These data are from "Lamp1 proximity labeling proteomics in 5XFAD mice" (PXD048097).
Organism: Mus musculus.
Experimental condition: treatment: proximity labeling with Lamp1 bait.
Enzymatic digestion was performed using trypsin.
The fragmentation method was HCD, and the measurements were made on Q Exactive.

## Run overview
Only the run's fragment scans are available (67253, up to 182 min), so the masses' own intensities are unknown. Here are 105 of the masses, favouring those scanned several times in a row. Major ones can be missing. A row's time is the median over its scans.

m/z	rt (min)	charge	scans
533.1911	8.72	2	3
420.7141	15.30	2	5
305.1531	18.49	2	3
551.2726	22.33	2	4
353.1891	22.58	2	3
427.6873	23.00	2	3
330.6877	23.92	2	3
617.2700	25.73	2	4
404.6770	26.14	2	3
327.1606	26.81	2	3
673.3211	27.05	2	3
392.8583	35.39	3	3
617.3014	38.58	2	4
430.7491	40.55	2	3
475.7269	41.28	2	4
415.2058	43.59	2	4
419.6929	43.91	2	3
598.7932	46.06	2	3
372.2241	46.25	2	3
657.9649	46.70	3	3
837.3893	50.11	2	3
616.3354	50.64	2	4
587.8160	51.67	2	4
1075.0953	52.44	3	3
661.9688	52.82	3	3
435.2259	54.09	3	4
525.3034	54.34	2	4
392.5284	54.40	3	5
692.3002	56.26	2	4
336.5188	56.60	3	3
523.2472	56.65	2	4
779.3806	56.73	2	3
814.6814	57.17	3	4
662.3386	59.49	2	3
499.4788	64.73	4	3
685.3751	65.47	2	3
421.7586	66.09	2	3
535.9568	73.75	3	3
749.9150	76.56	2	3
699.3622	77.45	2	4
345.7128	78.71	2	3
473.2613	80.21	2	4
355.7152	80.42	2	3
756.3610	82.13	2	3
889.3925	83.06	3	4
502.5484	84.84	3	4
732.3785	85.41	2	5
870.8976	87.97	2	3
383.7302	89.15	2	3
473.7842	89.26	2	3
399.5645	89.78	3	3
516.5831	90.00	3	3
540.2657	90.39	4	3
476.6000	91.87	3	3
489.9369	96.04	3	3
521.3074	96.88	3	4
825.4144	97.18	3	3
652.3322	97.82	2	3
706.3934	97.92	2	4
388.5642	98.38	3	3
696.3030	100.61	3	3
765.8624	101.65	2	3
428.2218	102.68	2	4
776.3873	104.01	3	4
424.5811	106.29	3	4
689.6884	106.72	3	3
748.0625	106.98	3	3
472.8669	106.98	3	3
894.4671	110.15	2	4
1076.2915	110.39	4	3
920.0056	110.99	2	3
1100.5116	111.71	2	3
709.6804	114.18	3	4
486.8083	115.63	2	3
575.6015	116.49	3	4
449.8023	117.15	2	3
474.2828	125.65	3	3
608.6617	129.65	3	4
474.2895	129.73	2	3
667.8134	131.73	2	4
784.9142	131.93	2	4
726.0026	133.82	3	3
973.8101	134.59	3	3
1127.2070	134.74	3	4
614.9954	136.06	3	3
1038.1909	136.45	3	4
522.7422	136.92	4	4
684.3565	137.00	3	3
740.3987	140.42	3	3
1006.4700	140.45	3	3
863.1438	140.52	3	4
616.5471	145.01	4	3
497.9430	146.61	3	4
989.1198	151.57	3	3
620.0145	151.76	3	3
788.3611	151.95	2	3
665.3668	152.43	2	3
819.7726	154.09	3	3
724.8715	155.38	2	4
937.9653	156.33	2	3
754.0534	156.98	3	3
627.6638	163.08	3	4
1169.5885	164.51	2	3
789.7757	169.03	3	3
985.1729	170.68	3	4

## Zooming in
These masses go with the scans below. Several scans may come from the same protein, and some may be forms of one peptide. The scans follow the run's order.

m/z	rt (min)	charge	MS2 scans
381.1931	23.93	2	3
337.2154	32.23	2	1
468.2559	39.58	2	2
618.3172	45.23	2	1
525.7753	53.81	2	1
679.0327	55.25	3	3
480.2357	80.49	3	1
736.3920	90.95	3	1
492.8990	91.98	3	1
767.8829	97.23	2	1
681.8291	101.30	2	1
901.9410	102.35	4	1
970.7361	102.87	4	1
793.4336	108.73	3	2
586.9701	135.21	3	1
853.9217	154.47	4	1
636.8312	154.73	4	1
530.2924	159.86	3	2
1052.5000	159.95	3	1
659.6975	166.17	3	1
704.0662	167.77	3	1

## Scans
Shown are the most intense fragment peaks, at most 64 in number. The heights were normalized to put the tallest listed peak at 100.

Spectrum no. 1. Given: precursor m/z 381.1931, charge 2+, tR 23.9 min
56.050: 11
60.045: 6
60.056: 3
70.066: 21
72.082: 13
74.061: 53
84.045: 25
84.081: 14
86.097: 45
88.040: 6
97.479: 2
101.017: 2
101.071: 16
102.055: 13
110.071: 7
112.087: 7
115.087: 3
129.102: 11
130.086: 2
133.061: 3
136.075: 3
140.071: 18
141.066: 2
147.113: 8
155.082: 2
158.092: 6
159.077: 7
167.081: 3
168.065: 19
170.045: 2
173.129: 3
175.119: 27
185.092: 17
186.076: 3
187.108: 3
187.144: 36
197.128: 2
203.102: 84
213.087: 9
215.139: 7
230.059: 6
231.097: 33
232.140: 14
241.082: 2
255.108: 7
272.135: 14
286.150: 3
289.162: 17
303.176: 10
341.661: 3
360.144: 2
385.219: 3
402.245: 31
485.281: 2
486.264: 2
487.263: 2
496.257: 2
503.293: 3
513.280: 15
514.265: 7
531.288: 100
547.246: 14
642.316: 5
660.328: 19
Candidate peptides:
  TETTPGR, probability 90%
From: Uncharacterized protein (Gm10518, Q3V0X8)
Assigned peaks: imm P at 70.066 | a1 at 74.061 | imm E-H2O at 84.045 | imm E at 102.055 | imm R-NH3 at 112.087 | int. PG at 155.082 | y1-NH3 at 158.092 | y1 at 175.119 | a2 at 203.102 | b2-H2O at 213.087 | b2 at 231.097 | y2 at 232.140 | y5-H2O at 513.280 | y5-NH3 at 514.265 | y5 at 531.288 | y6-H2O at 642.316 | y6 at 660.328

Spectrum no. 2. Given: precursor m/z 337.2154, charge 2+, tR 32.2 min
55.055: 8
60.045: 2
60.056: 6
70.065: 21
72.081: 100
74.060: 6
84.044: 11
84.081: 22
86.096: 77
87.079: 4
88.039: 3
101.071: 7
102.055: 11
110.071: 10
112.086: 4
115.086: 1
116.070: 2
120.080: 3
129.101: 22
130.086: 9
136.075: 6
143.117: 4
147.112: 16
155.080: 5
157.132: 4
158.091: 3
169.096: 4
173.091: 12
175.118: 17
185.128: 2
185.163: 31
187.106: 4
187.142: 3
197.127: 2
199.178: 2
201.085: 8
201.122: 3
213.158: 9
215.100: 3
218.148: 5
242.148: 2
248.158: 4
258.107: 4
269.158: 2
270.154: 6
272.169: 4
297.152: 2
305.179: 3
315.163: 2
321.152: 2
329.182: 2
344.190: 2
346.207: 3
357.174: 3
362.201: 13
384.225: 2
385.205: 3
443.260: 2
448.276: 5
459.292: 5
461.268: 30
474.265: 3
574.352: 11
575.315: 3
Candidate peptides:
  VLVGGTK, probability 99%
From: CAP-Gly domain-containing linker protein 2 (Clip2, Q9Z0H8) (or a close relative)
Assigned peaks: imm V at 72.081 | imm T at 74.060 | imm K-NH3 at 84.081 | imm L/I at 86.096 | y1-H2O at 129.101 | y1-NH3 at 130.086 | y1 at 147.112 | y4-NH3 2+ at 173.091 | a2 at 185.163 | b2 at 213.158 | y2 at 248.158 | y3 at 305.179 | int. VGGT at 315.163 | y4-H2O at 344.190 | y4 at 362.201 | y5-H2O at 443.260 | y5 at 461.268 | y6 at 574.352

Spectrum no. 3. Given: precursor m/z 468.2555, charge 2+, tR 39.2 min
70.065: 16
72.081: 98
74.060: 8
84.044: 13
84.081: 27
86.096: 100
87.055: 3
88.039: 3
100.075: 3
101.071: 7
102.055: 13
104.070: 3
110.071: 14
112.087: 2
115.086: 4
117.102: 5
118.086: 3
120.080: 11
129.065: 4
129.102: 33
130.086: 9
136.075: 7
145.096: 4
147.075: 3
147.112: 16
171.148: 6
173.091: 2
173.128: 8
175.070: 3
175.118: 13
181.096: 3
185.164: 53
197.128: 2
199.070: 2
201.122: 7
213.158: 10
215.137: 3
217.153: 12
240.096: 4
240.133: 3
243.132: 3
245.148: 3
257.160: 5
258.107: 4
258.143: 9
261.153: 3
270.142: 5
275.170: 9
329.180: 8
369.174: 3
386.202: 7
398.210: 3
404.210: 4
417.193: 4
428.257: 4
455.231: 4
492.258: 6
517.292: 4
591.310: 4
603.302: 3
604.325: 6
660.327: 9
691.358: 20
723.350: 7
Candidate peptides: unassigned

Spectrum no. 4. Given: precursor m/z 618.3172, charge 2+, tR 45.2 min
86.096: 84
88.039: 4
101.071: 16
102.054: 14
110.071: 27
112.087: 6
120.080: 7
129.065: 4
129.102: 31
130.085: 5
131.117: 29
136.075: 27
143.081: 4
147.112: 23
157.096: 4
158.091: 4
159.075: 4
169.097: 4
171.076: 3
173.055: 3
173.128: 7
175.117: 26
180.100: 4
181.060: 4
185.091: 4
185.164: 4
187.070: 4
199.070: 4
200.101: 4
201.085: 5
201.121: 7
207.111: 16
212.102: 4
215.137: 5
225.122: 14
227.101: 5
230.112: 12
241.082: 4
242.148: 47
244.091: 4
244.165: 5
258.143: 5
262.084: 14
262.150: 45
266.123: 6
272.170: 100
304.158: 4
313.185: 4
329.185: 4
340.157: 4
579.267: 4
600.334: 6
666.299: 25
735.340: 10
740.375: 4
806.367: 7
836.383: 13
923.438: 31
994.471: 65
Candidate peptides:
  LQASGLSSESTR, probability 60%
From: Adenomatous polyposis coli protein (Apc, Q61315), if the peptide is right
Assigned peaks: imm L/I at 86.096 | imm Q at 101.071 | imm E at 102.054 | imm R-NH3 at 112.087 | y1-NH3 at 158.091 | y1 at 175.117 | b2-NH3 at 225.122 | b2 at 242.148 | int. SGL at 258.143 | b3 at 313.185 | y5 at 579.267 | y6 at 666.299 | y9 at 923.438 | y10 at 994.471

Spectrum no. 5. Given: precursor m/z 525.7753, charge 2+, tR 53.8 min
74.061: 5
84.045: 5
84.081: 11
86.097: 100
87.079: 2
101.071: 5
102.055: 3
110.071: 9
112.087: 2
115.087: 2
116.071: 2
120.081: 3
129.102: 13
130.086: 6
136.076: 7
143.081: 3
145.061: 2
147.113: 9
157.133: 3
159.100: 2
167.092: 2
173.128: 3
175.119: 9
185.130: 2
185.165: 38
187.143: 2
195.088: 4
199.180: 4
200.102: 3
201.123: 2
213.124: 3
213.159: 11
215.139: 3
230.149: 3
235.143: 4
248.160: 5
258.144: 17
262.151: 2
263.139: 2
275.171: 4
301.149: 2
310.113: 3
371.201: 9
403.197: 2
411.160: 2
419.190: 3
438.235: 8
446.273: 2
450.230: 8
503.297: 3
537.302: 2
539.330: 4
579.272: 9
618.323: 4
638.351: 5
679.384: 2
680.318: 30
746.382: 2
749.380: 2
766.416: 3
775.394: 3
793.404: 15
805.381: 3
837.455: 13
Candidate peptides:
  SGLLTETSSR, probability 99%
From: CAP-Gly domain-containing linker protein 2 (Clip2, Q9Z0H8)
Assigned peaks: imm T at 74.061 | imm E-H2O at 84.045 | imm L/I at 86.097 | imm E at 102.055 | imm R-NH3 at 112.087 | b2 at 145.061 | y1 at 175.119 | int. LT-CO at 187.143 | int. LT at 215.139 | a3 at 230.149 | b3 at 258.144 | y2 at 262.151 | y4 at 450.230 | y5 at 579.272 | y6 at 680.318 | y7-H2O at 775.394 | y7 at 793.404
Apparently also in the isolation window: VIAQTVYGAK, 2+, precursor 525.30. Ions: y1 at 147.113 | b2 at 213.159 | y3 at 275.171 | y4 at 438.235 | y5 at 537.302 | y6 at 638.351

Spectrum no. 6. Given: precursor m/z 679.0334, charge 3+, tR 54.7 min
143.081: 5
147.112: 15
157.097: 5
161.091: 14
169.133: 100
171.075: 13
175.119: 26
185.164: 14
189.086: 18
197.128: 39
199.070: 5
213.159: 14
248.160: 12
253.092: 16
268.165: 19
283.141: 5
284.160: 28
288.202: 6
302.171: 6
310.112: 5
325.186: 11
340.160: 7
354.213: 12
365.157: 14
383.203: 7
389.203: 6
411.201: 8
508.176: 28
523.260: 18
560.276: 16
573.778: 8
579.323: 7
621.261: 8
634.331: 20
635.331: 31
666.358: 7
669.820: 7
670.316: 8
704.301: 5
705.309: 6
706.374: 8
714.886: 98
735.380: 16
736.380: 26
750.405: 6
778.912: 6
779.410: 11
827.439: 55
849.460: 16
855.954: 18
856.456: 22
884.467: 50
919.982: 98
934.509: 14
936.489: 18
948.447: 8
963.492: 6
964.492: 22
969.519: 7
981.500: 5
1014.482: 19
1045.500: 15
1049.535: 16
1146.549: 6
Candidate peptides: unassigned

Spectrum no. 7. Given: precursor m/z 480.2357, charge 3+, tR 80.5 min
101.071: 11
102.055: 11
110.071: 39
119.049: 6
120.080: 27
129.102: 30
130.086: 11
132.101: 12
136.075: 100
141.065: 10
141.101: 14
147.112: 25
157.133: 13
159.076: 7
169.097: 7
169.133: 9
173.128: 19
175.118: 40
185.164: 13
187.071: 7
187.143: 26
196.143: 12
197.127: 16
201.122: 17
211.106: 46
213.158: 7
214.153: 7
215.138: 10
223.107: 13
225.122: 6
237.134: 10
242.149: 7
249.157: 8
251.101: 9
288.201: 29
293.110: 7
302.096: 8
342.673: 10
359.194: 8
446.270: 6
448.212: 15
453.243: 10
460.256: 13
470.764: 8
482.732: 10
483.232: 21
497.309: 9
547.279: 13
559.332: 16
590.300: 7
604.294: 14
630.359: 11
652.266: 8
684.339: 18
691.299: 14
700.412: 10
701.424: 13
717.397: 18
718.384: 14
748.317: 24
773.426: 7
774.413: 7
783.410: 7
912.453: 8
Candidate peptides:
  YSLYEVHVSGER, probability 99%
From: Afadin (Afdn, Q9QZQ1)
Assigned peaks: imm E at 102.055 | imm H at 110.071 | imm Y at 136.075 | y1 at 175.118 | a2 at 223.107 | b2 at 251.101 | y6 2+ at 342.673 | y4 at 448.212 | y5 at 547.279 | y6 at 684.339 | y7 at 783.410 | y8 at 912.453

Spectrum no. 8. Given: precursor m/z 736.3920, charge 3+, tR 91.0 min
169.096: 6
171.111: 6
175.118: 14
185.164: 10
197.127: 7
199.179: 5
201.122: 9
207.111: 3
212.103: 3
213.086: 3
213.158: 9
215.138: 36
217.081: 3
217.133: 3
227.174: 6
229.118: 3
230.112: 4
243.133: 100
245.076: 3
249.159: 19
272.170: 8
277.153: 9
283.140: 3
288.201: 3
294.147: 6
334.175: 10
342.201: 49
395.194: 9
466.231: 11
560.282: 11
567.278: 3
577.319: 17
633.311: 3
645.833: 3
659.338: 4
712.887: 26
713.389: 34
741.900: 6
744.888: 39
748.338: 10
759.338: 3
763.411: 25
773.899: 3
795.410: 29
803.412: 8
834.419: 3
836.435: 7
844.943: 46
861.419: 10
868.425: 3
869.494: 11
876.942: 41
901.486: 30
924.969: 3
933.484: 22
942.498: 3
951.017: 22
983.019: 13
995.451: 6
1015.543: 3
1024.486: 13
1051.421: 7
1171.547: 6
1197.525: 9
Candidate peptides:
  IEVLYTPTAM[+15.9949]IRPEPAHPR, probability 99%
From: Cell adhesion molecule 3 (Cadm3, Q99N28)
Assigned peaks: int. PA at 169.096 | y1 at 175.118 | int. VL-CO at 185.164 | int. EV-CO at 201.122 | int. VL at 213.158 | a2 at 215.138 | int. EV at 229.118 | b2 at 243.133 | int. LY-CO at 249.159 | y2 at 272.170 | int. LY at 277.153 | b3 at 342.201 | int. PEPA at 395.194 | y5 at 577.319 | y11 2+ at 645.833 | y13-CH4SO 2+ at 712.887 | y13-CH4SO 2+ isotope at 713.389 | y13 2+ at 744.888 | y14-CH4SO 2+ at 763.411 | y14 2+ at 795.410 | y7 at 803.412 | y15-CH4SO 2+ at 844.943 | y15-NH3 2+ at 868.425 | y15 2+ at 876.942 | y16-CH4SO 2+ at 901.486 | y16-NH3 2+ at 924.969 | y16 2+ at 933.484 | y17-CH4SO 2+ at 951.017 | y17 2+ at 983.019

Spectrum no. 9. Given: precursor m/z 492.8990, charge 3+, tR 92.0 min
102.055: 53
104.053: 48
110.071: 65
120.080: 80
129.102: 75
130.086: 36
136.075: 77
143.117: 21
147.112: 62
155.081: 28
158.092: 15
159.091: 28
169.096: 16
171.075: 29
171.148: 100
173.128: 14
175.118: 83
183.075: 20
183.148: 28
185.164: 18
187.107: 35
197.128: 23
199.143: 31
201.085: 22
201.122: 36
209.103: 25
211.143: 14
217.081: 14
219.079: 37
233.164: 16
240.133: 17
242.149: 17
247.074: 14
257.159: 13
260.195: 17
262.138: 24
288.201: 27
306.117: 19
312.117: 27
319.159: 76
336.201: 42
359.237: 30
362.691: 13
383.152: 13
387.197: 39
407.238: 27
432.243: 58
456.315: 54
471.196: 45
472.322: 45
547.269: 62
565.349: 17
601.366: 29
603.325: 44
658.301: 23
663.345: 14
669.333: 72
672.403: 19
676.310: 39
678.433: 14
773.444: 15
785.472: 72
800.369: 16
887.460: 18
Candidate peptides:
  EAAEKESNAVEGDK, probability 90%
From: Voltage-dependent N-type calcium channel subunit alpha-1B (Cacna1b, O55017)
Assigned peaks: a1 at 102.055 | y1-H2O at 129.102 | y1-NH3 at 130.086 | y1 at 147.112 | b2-H2O at 183.075 | b2 at 201.085 | y2 at 262.138 | y3 at 319.159 | b4-H2O at 383.152 | y5 at 547.269 | b6 at 658.301
Apparently also in the isolation window: VVHAFDMEDLGDK, 3+, precursor 492.57. Ions: b2 at 199.143 | b3 at 336.201 | b4 at 407.238 | y4 at 432.243 | b6 at 669.333 | y6 at 676.310 | b7 at 800.369

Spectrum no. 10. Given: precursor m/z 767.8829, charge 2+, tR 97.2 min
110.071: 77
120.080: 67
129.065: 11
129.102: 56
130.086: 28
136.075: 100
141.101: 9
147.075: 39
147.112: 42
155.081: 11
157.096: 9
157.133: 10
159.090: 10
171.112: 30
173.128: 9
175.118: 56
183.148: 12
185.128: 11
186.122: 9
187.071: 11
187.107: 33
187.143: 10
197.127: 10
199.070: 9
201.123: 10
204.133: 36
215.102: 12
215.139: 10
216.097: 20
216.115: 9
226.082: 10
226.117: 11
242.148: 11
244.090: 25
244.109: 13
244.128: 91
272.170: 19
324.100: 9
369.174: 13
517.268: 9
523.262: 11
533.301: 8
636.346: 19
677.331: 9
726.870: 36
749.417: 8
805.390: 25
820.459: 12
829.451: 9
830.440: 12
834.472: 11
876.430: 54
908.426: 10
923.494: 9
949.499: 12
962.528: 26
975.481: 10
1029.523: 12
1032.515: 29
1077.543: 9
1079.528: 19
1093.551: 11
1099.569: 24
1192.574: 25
Candidate peptides:
  ENVDQEALLNYAR, probability 90%
From: [F-actin]-monooxygenase MICAL3 (Mical3, Q8CJ19)
Assigned peaks: imm Y at 136.075 | y1 at 175.118 | a2 at 216.097 | b2-H2O at 226.082 | b2 at 244.090 | y4 at 523.262 | y5 at 636.346 | y6 at 749.417 | y7 at 820.459 | y8 at 949.499 | y9 at 1077.543 | y10 at 1192.574

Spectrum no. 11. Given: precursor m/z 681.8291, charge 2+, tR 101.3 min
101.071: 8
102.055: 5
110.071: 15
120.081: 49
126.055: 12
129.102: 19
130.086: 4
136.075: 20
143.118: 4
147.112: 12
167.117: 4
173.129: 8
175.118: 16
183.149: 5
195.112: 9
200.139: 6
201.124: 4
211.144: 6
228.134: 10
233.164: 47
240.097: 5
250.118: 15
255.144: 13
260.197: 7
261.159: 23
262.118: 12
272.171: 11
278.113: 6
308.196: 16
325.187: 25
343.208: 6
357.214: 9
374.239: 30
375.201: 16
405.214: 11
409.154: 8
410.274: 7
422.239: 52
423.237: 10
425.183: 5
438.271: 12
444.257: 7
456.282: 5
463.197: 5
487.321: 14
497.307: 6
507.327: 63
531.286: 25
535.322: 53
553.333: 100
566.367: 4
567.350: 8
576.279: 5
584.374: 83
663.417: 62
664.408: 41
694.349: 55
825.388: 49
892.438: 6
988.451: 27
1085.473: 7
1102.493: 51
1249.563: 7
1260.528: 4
Candidate peptides:
  LFNYMYSTAPR, probability 99%
From: [Pyruvate dehydrogenase (acetyl-transferring)] kinase isozyme 3, mitochondrial (Pdk3, Q922H2) (or a close relative)
Assigned peaks: imm F at 120.081 | imm Y at 136.075 | y1 at 175.118 | a2 at 233.164 | y2-NH3 at 255.144 | b2 at 261.159 | y2 at 272.171 | y3 at 343.208 | b3 at 375.201 | int. NYM at 409.154 | int. FNY at 425.183 | y4 at 444.257 | y5 at 531.286 | y6 at 694.349 | y7 at 825.388 | y8 at 988.451 | y9-NH3 at 1085.473 | y9 at 1102.493 | y10 at 1249.563

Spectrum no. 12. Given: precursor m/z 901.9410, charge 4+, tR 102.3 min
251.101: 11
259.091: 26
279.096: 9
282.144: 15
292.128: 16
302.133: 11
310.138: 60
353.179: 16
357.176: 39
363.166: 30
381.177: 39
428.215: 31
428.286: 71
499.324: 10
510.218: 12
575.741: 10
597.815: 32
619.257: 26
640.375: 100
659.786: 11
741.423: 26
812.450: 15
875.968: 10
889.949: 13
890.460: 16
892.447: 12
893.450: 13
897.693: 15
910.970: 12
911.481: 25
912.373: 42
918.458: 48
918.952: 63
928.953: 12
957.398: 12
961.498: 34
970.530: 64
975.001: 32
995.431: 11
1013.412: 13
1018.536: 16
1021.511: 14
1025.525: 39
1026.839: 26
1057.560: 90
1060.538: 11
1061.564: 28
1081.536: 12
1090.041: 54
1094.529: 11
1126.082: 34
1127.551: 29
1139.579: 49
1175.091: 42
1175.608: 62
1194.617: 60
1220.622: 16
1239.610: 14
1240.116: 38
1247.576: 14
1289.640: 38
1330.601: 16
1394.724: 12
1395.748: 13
Candidate peptides:
  QPTAEGSGSDTHSVESLTAQNLSLHSGTATPPLTGR, probability 90%
From: CAP-Gly domain-containing linker protein 2 (Clip2, Q9Z0H8)
Assigned peaks: int. TAE at 302.133 | b3-NH3 at 310.138 | b4-NH3 at 381.177 | b5-NH3 at 510.218 | b12-H2O 2+ at 575.741 | y12 2+ at 597.815 | b13-H2O 2+ at 619.257 | y6 at 640.375 | y7 at 741.423 | y8 at 812.450 | y26 3+ at 892.447 | precursor-NH3 4+ at 897.693 | y18 2+ at 910.970 | b10-H2O at 912.373 | y19 2+ at 961.498 | y10 at 970.530 | b11-H2O at 1013.412 | y31 3+ at 1026.839 | y11 at 1057.560 | y21 2+ at 1061.564 | y22 2+ at 1126.082 | y23 2+ at 1175.608 | y12 at 1194.617 | y14 at 1394.724

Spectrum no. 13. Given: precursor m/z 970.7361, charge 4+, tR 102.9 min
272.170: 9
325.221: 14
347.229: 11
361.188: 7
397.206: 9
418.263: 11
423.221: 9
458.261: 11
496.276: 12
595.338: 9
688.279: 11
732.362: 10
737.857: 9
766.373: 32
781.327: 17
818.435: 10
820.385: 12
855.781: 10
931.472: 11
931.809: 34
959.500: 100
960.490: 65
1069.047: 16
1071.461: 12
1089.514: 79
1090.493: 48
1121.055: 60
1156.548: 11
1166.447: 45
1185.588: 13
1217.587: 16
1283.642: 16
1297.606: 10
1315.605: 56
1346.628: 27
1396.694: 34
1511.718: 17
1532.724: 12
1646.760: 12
Candidate peptides:
  KTEVSEANTEPEPVKPEGLVVN[+0.9840]GKEEEPSVEEALSK, probability 85%
From: Beta-adducin (Add2, Q9QYB8)
Assigned peaks: int. PVK at 325.221 | y3 at 347.229 | int. PEGL at 397.206 | y4 at 418.263 | y8-NH3 2+ at 423.221 | b4 at 458.261 | int. PEGLV at 496.276 | y13 2+ at 737.857 | y14 2+ at 766.373 | y24 3+ at 855.781 | b26 3+ at 931.472 | b26 3+ isotope at 931.809 | y9 at 959.500 | b10 at 1089.514 | y21 2+ at 1121.055 | y11 at 1217.587 | b12-H2O at 1297.606 | b12 at 1315.605 | y12 at 1346.628 | b26 2+ at 1396.694 | b14 at 1511.718 | y15 at 1646.760

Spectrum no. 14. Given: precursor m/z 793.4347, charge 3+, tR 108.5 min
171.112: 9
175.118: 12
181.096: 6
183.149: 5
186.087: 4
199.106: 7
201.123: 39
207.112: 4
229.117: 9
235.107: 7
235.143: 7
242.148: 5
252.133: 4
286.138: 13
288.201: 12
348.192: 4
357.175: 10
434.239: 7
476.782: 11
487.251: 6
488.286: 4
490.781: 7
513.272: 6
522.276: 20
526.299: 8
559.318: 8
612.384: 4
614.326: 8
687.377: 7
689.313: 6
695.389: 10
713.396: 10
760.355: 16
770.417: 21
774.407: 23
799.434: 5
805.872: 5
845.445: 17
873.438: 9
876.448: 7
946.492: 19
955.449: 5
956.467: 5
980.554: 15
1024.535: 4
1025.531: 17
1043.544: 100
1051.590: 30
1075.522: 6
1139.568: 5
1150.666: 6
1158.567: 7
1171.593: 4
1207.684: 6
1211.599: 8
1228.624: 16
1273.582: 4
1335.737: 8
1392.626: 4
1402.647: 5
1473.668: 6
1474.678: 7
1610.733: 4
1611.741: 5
Candidate peptides:
  YVIHTVGPIAVGQPTASQAAELR, probability 99%
From: ADP-ribose glycohydrolase MACROD1 (Macrod1, Q922B1)
Assigned peaks: int. AV at 171.112 | y1 at 175.118 | int. PT-H2O at 181.096 | int. GQ at 186.087 | int. PT at 199.106 | int. TV at 201.123 | a2 at 235.143 | y2 at 288.201 | int. PTAS at 357.175 | b8 2+ at 434.239 | y4 at 488.286 | b9 2+ at 490.781 | y10-H2O 2+ at 513.272 | y10 2+ at 522.276 | b10 2+ at 526.299 | y5 at 559.318 | b5 at 614.326 | y6 at 687.377 | b6-H2O at 695.389 | b6 at 713.396 | b7 at 770.417 | y7 at 774.407 | y8 at 845.445 | y9 at 946.492 | b9 at 980.554 | y10-H2O at 1025.531 | y10 at 1043.544 | b10 at 1051.590 | b11 at 1150.666 | y11 at 1171.593 | b12 at 1207.684 | y12-NH3 at 1211.599 | y12 at 1228.624 | b13 at 1335.737

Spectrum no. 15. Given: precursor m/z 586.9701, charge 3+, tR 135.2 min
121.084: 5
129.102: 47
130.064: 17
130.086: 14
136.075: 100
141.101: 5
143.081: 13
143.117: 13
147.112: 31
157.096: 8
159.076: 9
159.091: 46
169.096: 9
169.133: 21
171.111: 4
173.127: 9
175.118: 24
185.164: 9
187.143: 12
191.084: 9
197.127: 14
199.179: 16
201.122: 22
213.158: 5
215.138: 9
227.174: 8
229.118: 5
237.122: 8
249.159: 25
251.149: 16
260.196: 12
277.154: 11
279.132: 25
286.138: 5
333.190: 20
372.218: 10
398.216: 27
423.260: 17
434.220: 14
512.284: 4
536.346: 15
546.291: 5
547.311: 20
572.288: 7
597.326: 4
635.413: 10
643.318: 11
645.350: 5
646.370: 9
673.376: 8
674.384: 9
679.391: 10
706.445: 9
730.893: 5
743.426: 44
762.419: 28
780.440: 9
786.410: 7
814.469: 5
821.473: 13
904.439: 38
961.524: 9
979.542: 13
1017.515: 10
Candidate peptides:
  LYSMEGVGTDAVIYLK, probability 99%
From: [Pyruvate dehydrogenase (acetyl-transferring)] kinase isozyme 3, mitochondrial (Pdk3, Q922H2)
Assigned peaks: y1-H2O at 129.102 | y1-NH3 at 130.086 | imm Y at 136.075 | y1 at 147.112 | a2 at 249.159 | y2 at 260.196 | b2 at 277.154 | int. EGV at 286.138 | y3 at 423.260 | y4 at 536.346 | y5 at 635.413 | y6 at 706.445 | y7 at 821.473 | y9-H2O at 961.524 | y9 at 979.542
Apparently also in the isolation window: IHFPLATYAPVISAEK, 3+, precursor 586.33. Ions: b2 at 251.149 | b3 at 398.216 | y4 at 434.220 | b6 at 679.391 | y7 at 743.426 | b7 at 780.440 | y8 at 814.469

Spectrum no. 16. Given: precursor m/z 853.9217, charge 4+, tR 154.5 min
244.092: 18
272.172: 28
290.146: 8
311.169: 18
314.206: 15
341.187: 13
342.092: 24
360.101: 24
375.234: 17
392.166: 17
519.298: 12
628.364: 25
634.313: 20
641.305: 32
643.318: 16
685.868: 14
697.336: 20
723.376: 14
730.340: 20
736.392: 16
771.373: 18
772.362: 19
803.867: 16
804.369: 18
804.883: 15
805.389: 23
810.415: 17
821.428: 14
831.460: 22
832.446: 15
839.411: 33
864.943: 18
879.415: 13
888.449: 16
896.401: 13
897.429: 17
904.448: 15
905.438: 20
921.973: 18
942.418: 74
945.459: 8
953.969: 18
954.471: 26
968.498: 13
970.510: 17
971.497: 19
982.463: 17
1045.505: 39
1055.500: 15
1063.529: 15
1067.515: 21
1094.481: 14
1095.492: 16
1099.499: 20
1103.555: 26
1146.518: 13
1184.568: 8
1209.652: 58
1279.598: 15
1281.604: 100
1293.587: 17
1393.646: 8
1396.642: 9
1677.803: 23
Candidate peptides:
  IKVDEFVTGNLSFDQINQAFDLM[+15.9949]HSGDSIR, probability 90%
From: Alcohol dehydrogenase class-3 (Adh5, P28474)
Assigned peaks: y3 at 375.234 | y6 at 634.313 | y7 at 771.373 | y14 2+ at 803.867 | y14 2+ isotope at 804.369 | b7 at 831.460 | y10 at 1146.518 | y11 at 1293.587

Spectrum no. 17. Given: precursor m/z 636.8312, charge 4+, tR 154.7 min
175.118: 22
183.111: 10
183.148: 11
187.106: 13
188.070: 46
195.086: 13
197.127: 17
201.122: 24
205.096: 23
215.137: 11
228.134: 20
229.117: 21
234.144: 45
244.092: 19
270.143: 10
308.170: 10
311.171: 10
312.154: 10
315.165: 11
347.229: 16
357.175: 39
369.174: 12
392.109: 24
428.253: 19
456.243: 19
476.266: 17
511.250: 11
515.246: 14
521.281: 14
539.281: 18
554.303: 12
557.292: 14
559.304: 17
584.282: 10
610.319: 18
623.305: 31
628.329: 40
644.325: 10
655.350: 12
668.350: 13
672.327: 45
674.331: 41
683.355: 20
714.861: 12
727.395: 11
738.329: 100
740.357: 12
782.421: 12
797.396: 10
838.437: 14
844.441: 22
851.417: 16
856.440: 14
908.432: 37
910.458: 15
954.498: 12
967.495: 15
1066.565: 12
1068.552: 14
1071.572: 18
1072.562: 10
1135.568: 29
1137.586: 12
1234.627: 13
Candidate peptides:
  LGADVTAVEFLGHVGGIGIDM[+15.9949]EISK, probability 99%
From: Dihydrolipoyl dehydrogenase, mitochondrial (Dld, O08749)
Assigned peaks: int. VT-H2O at 183.111 | int. GH at 195.086 | int. VT at 201.122 | int. GGI at 228.134 | int. VE at 229.117 | y2 at 234.144 | int. GAD at 244.092 | int. LGH at 308.170 | y5 2+ at 312.154 | y3 at 347.229 | b4 at 357.175 | int. DM[+15.9949]E at 392.109 | b5 at 456.243 | y4 at 476.266 | b6-H2O at 539.281 | b6 at 557.292 | y5-CH4SO at 559.304 | b7-H2O at 610.319 | y5 at 623.305 | b7 at 628.329 | y6-CH4SO at 674.331 | y14 2+ at 714.861 | b8 at 727.395 | y6 at 738.329 | b9-H2O at 838.437 | y8-CH4SO at 844.441 | y7 at 851.417 | b9 at 856.440 | y8 at 908.432 | y11 at 1135.568 | y12 at 1234.627

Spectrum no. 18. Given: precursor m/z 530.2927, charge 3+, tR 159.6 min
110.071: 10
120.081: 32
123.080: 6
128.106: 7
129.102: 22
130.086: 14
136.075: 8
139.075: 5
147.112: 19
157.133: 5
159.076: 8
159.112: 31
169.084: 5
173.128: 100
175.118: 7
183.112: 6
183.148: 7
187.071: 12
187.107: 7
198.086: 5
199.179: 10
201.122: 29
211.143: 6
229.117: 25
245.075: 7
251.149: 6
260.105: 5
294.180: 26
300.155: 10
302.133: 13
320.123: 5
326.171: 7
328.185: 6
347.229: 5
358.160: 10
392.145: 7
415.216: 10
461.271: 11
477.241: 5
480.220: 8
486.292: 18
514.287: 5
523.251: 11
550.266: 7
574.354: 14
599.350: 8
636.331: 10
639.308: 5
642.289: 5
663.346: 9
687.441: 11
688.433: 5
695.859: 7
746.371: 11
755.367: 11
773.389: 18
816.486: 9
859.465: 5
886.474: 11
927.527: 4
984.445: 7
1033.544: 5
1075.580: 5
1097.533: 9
Candidate peptides:
  SVDLVMQELINTVK, probability 99%
From: Dynamin-3 (Dnm3, Q8BZ98)
Assigned peaks: y1-H2O at 129.102 | y1-NH3 at 130.086 | y1 at 147.112 | a2 at 159.112 | b2 at 187.107 | b3 at 302.133 | int. VDL at 328.185 | y3 at 347.229 | b4 at 415.216 | y4 at 461.271 | a5 at 486.292 | b5 at 514.287 | y5 at 574.354 | y6 at 687.441 | b7-H2O at 755.367 | b7 at 773.389 | y7 at 816.486 | y8-NH3 at 927.527 | y9 at 1075.580
Apparently also in the isolation window: SIIDEFLHINDFK, 3+, precursor 530.94. Ions: b2 at 201.122 | y2 at 294.180 | y4 at 523.251 | y5 at 636.331 | y7 at 886.474 | y8 at 1033.544

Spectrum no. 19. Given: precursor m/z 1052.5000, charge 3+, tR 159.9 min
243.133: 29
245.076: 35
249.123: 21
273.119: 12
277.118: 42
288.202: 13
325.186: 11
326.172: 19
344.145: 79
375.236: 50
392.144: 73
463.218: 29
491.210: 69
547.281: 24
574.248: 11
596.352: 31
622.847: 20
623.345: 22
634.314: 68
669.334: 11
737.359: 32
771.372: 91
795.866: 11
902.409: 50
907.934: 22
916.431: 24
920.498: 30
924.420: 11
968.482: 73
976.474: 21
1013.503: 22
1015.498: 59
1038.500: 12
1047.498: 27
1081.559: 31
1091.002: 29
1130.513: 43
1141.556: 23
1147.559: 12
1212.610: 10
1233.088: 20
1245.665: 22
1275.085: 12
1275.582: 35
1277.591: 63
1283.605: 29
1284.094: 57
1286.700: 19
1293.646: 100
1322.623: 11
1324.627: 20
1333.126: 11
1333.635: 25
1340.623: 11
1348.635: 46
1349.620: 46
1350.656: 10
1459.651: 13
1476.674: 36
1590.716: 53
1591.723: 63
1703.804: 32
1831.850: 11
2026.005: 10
Relative to scan 16, the neutral mass is about 257.18 Da lighter. The peaks in common include that scan's y3, y6 and y7.
Candidate peptides:
  VDEFVTGNLSFDQINQAFDLMHSGDSIR, probability 99%
From: Alcohol dehydrogenase class-3 (Adh5, P28474)
Assigned peaks: int. DE at 245.076 | int. EF-CO at 249.123 | int. TGN at 273.119 | int. EF at 277.118 | y2 at 288.202 | b3 at 344.145 | y3 at 375.236 | int. DEF at 392.144 | a4 at 463.218 | b4 at 491.210 | y5 at 547.281 | y6 at 634.314 | y7 at 771.372 | y14 2+ at 795.866 | y8 at 902.409 | y16-NH3 2+ at 907.934 | y16 2+ at 916.431 | y9 at 1015.498 | y18-H2O 2+ at 1038.500 | y18 2+ at 1047.498 | y19 2+ at 1091.002 | y10 at 1130.513 | y20 2+ at 1147.559 | y22 2+ at 1233.088 | y23-NH3 2+ at 1275.085 | y11 at 1277.591 | y23 2+ at 1283.605 | b12 at 1324.627 | y24 2+ at 1333.126 | b24 2+ at 1333.635 | y12 at 1348.635 | y13-NH3 at 1459.651 | y13 at 1476.674 | y14 at 1590.716 | y14 isotope at 1591.723 | y15 at 1703.804 | y16 at 1831.850

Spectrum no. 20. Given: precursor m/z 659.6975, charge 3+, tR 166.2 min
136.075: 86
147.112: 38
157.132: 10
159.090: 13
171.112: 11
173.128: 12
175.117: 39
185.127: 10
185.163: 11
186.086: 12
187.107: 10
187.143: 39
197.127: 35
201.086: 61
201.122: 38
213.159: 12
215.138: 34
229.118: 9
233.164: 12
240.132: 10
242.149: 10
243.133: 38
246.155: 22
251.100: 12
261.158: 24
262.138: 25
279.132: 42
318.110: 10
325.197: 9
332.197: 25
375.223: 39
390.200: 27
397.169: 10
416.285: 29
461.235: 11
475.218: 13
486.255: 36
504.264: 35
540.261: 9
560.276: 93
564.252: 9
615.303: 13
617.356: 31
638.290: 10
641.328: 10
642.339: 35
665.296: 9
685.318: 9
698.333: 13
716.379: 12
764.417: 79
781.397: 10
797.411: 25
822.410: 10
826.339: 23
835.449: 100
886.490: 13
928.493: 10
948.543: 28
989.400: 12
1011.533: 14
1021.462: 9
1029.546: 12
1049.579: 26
Candidate peptides:
  EKDLETVLTLAFLEIDK, probability 99%
From: Protein phosphatase Mn(2+)-dependent 1K (Ppm1k, Q8BXN7)
Assigned peaks: y1 at 147.112 | b2-H2O at 240.132 | y2 at 262.138 | int. LAF at 332.197 | y3 at 375.223 | int. FLE at 390.200 | int. AFLE at 461.235 | b4 at 486.255 | y4 at 504.264 | b5 at 615.303 | y5 at 617.356 | b6-H2O at 698.333 | y6 at 764.417 | b7-H2O at 797.411 | y7 at 835.449 | b8 at 928.493 | y8 at 948.543 | b9-H2O at 1011.533 | b9 at 1029.546 | y9 at 1049.579

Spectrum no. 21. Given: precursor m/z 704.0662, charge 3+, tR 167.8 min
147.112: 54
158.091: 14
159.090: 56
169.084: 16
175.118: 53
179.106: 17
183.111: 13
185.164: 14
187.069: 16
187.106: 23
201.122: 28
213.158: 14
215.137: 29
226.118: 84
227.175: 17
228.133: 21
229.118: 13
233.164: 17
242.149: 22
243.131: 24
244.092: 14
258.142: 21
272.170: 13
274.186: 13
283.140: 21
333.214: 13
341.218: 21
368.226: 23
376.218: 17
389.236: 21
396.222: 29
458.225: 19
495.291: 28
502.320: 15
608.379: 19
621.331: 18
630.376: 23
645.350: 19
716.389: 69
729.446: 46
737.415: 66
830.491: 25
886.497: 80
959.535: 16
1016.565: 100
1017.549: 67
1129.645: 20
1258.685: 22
Candidate peptides:
  GSVPQGLVLEIGETVQILEK selected as M+1, probability 99%
From: Dedicator of cytokinesis protein 3 (Dock3, Q8CIQ7)
Assigned peaks: y1 at 147.112 | b3-H2O at 226.118 | y2-H2O at 258.142 | int. PQG at 283.140 | int. VQI at 341.218 | y3 at 389.236 | int. PQGL at 396.222 | int. PQGLV at 495.291 | y4 at 502.320 | b7-H2O at 621.331 | y5 at 630.376 | y6 at 729.446 | y7 at 830.491 | y8 at 959.535 | y9 at 1016.565 | y10 at 1129.645 | y11 at 1258.685

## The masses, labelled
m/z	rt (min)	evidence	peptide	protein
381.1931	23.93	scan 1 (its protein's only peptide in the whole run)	TETTPGR	Uncharacterized protein (Q3V0X8) (rests on one peptide)
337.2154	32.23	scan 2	VLVGGTK	Clip2 (or a close relative)
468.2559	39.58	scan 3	unknown	-
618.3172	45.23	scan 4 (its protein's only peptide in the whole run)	LQASGLSSESTR (uncertain)	Apc, if the peptide is right (rests on one peptide)
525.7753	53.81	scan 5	SGLLTETSSR	Clip2
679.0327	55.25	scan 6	unknown	-
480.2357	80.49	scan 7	YSLYEVHVSGER	Afdn
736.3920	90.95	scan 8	IEVLYTPTAM[+15.9949]IRPEPAHPR	Cadm3
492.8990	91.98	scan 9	EAAEKESNAVEGDK	Cacna1b
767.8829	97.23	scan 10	ENVDQEALLNYAR	Mical3
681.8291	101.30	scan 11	LFNYMYSTAPR	Pdk3 (or a close relative)
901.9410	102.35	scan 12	QPTAEGSGSDTHSVESLTAQNLSLHSGTATPPLTGR	Clip2
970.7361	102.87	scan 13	KTEVSEANTEPEPVKPEGLVVN[+0.9840]GKEEEPSVEEALSK	Add2
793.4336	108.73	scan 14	YVIHTVGPIAVGQPTASQAAELR	Macrod1
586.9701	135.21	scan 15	LYSMEGVGTDAVIYLK	Pdk3
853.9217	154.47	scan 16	IKVDEFVTGNLSFDQINQAFDLM[+15.9949]HSGDSIR	Adh5
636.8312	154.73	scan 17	LGADVTAVEFLGHVGGIGIDM[+15.9949]EISK	Dld
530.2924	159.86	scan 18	SVDLVMQELINTVK	Dnm3
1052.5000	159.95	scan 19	VDEFVTGNLSFDQINQAFDLMHSGDSIR	Adh5
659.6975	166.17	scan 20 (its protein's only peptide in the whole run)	EKDLETVLTLAFLEIDK	Ppm1k (rests on one peptide)
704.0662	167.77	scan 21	GSVPQGLVLEIGETVQILEK selected as M+1	Dock3

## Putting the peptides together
- Scans 2, 5 and 12: 3 peptides of CAP-Gly domain-containing linker protein 2 (Clip2, Q9Z0H8). These scans cover residues 149-184, 226-232 and 338-347 of its 1047 residues. 1 of the peptides could also come from a close relative.
- Scans 11 and 15: 2 peptides of [Pyruvate dehydrogenase (acetyl-transferring)] kinase isozyme 3, mitochondrial (Pdk3, Q922H2). These scans cover residues 300-310 and 344-359 of its 415 residues. 1 of the peptides could also come from a close relative.
- Scans 16 and 19: 2 peptides of Alcohol dehydrogenase class-3 (Adh5, P28474). These scans cover residues 340-369 of its 374 residues.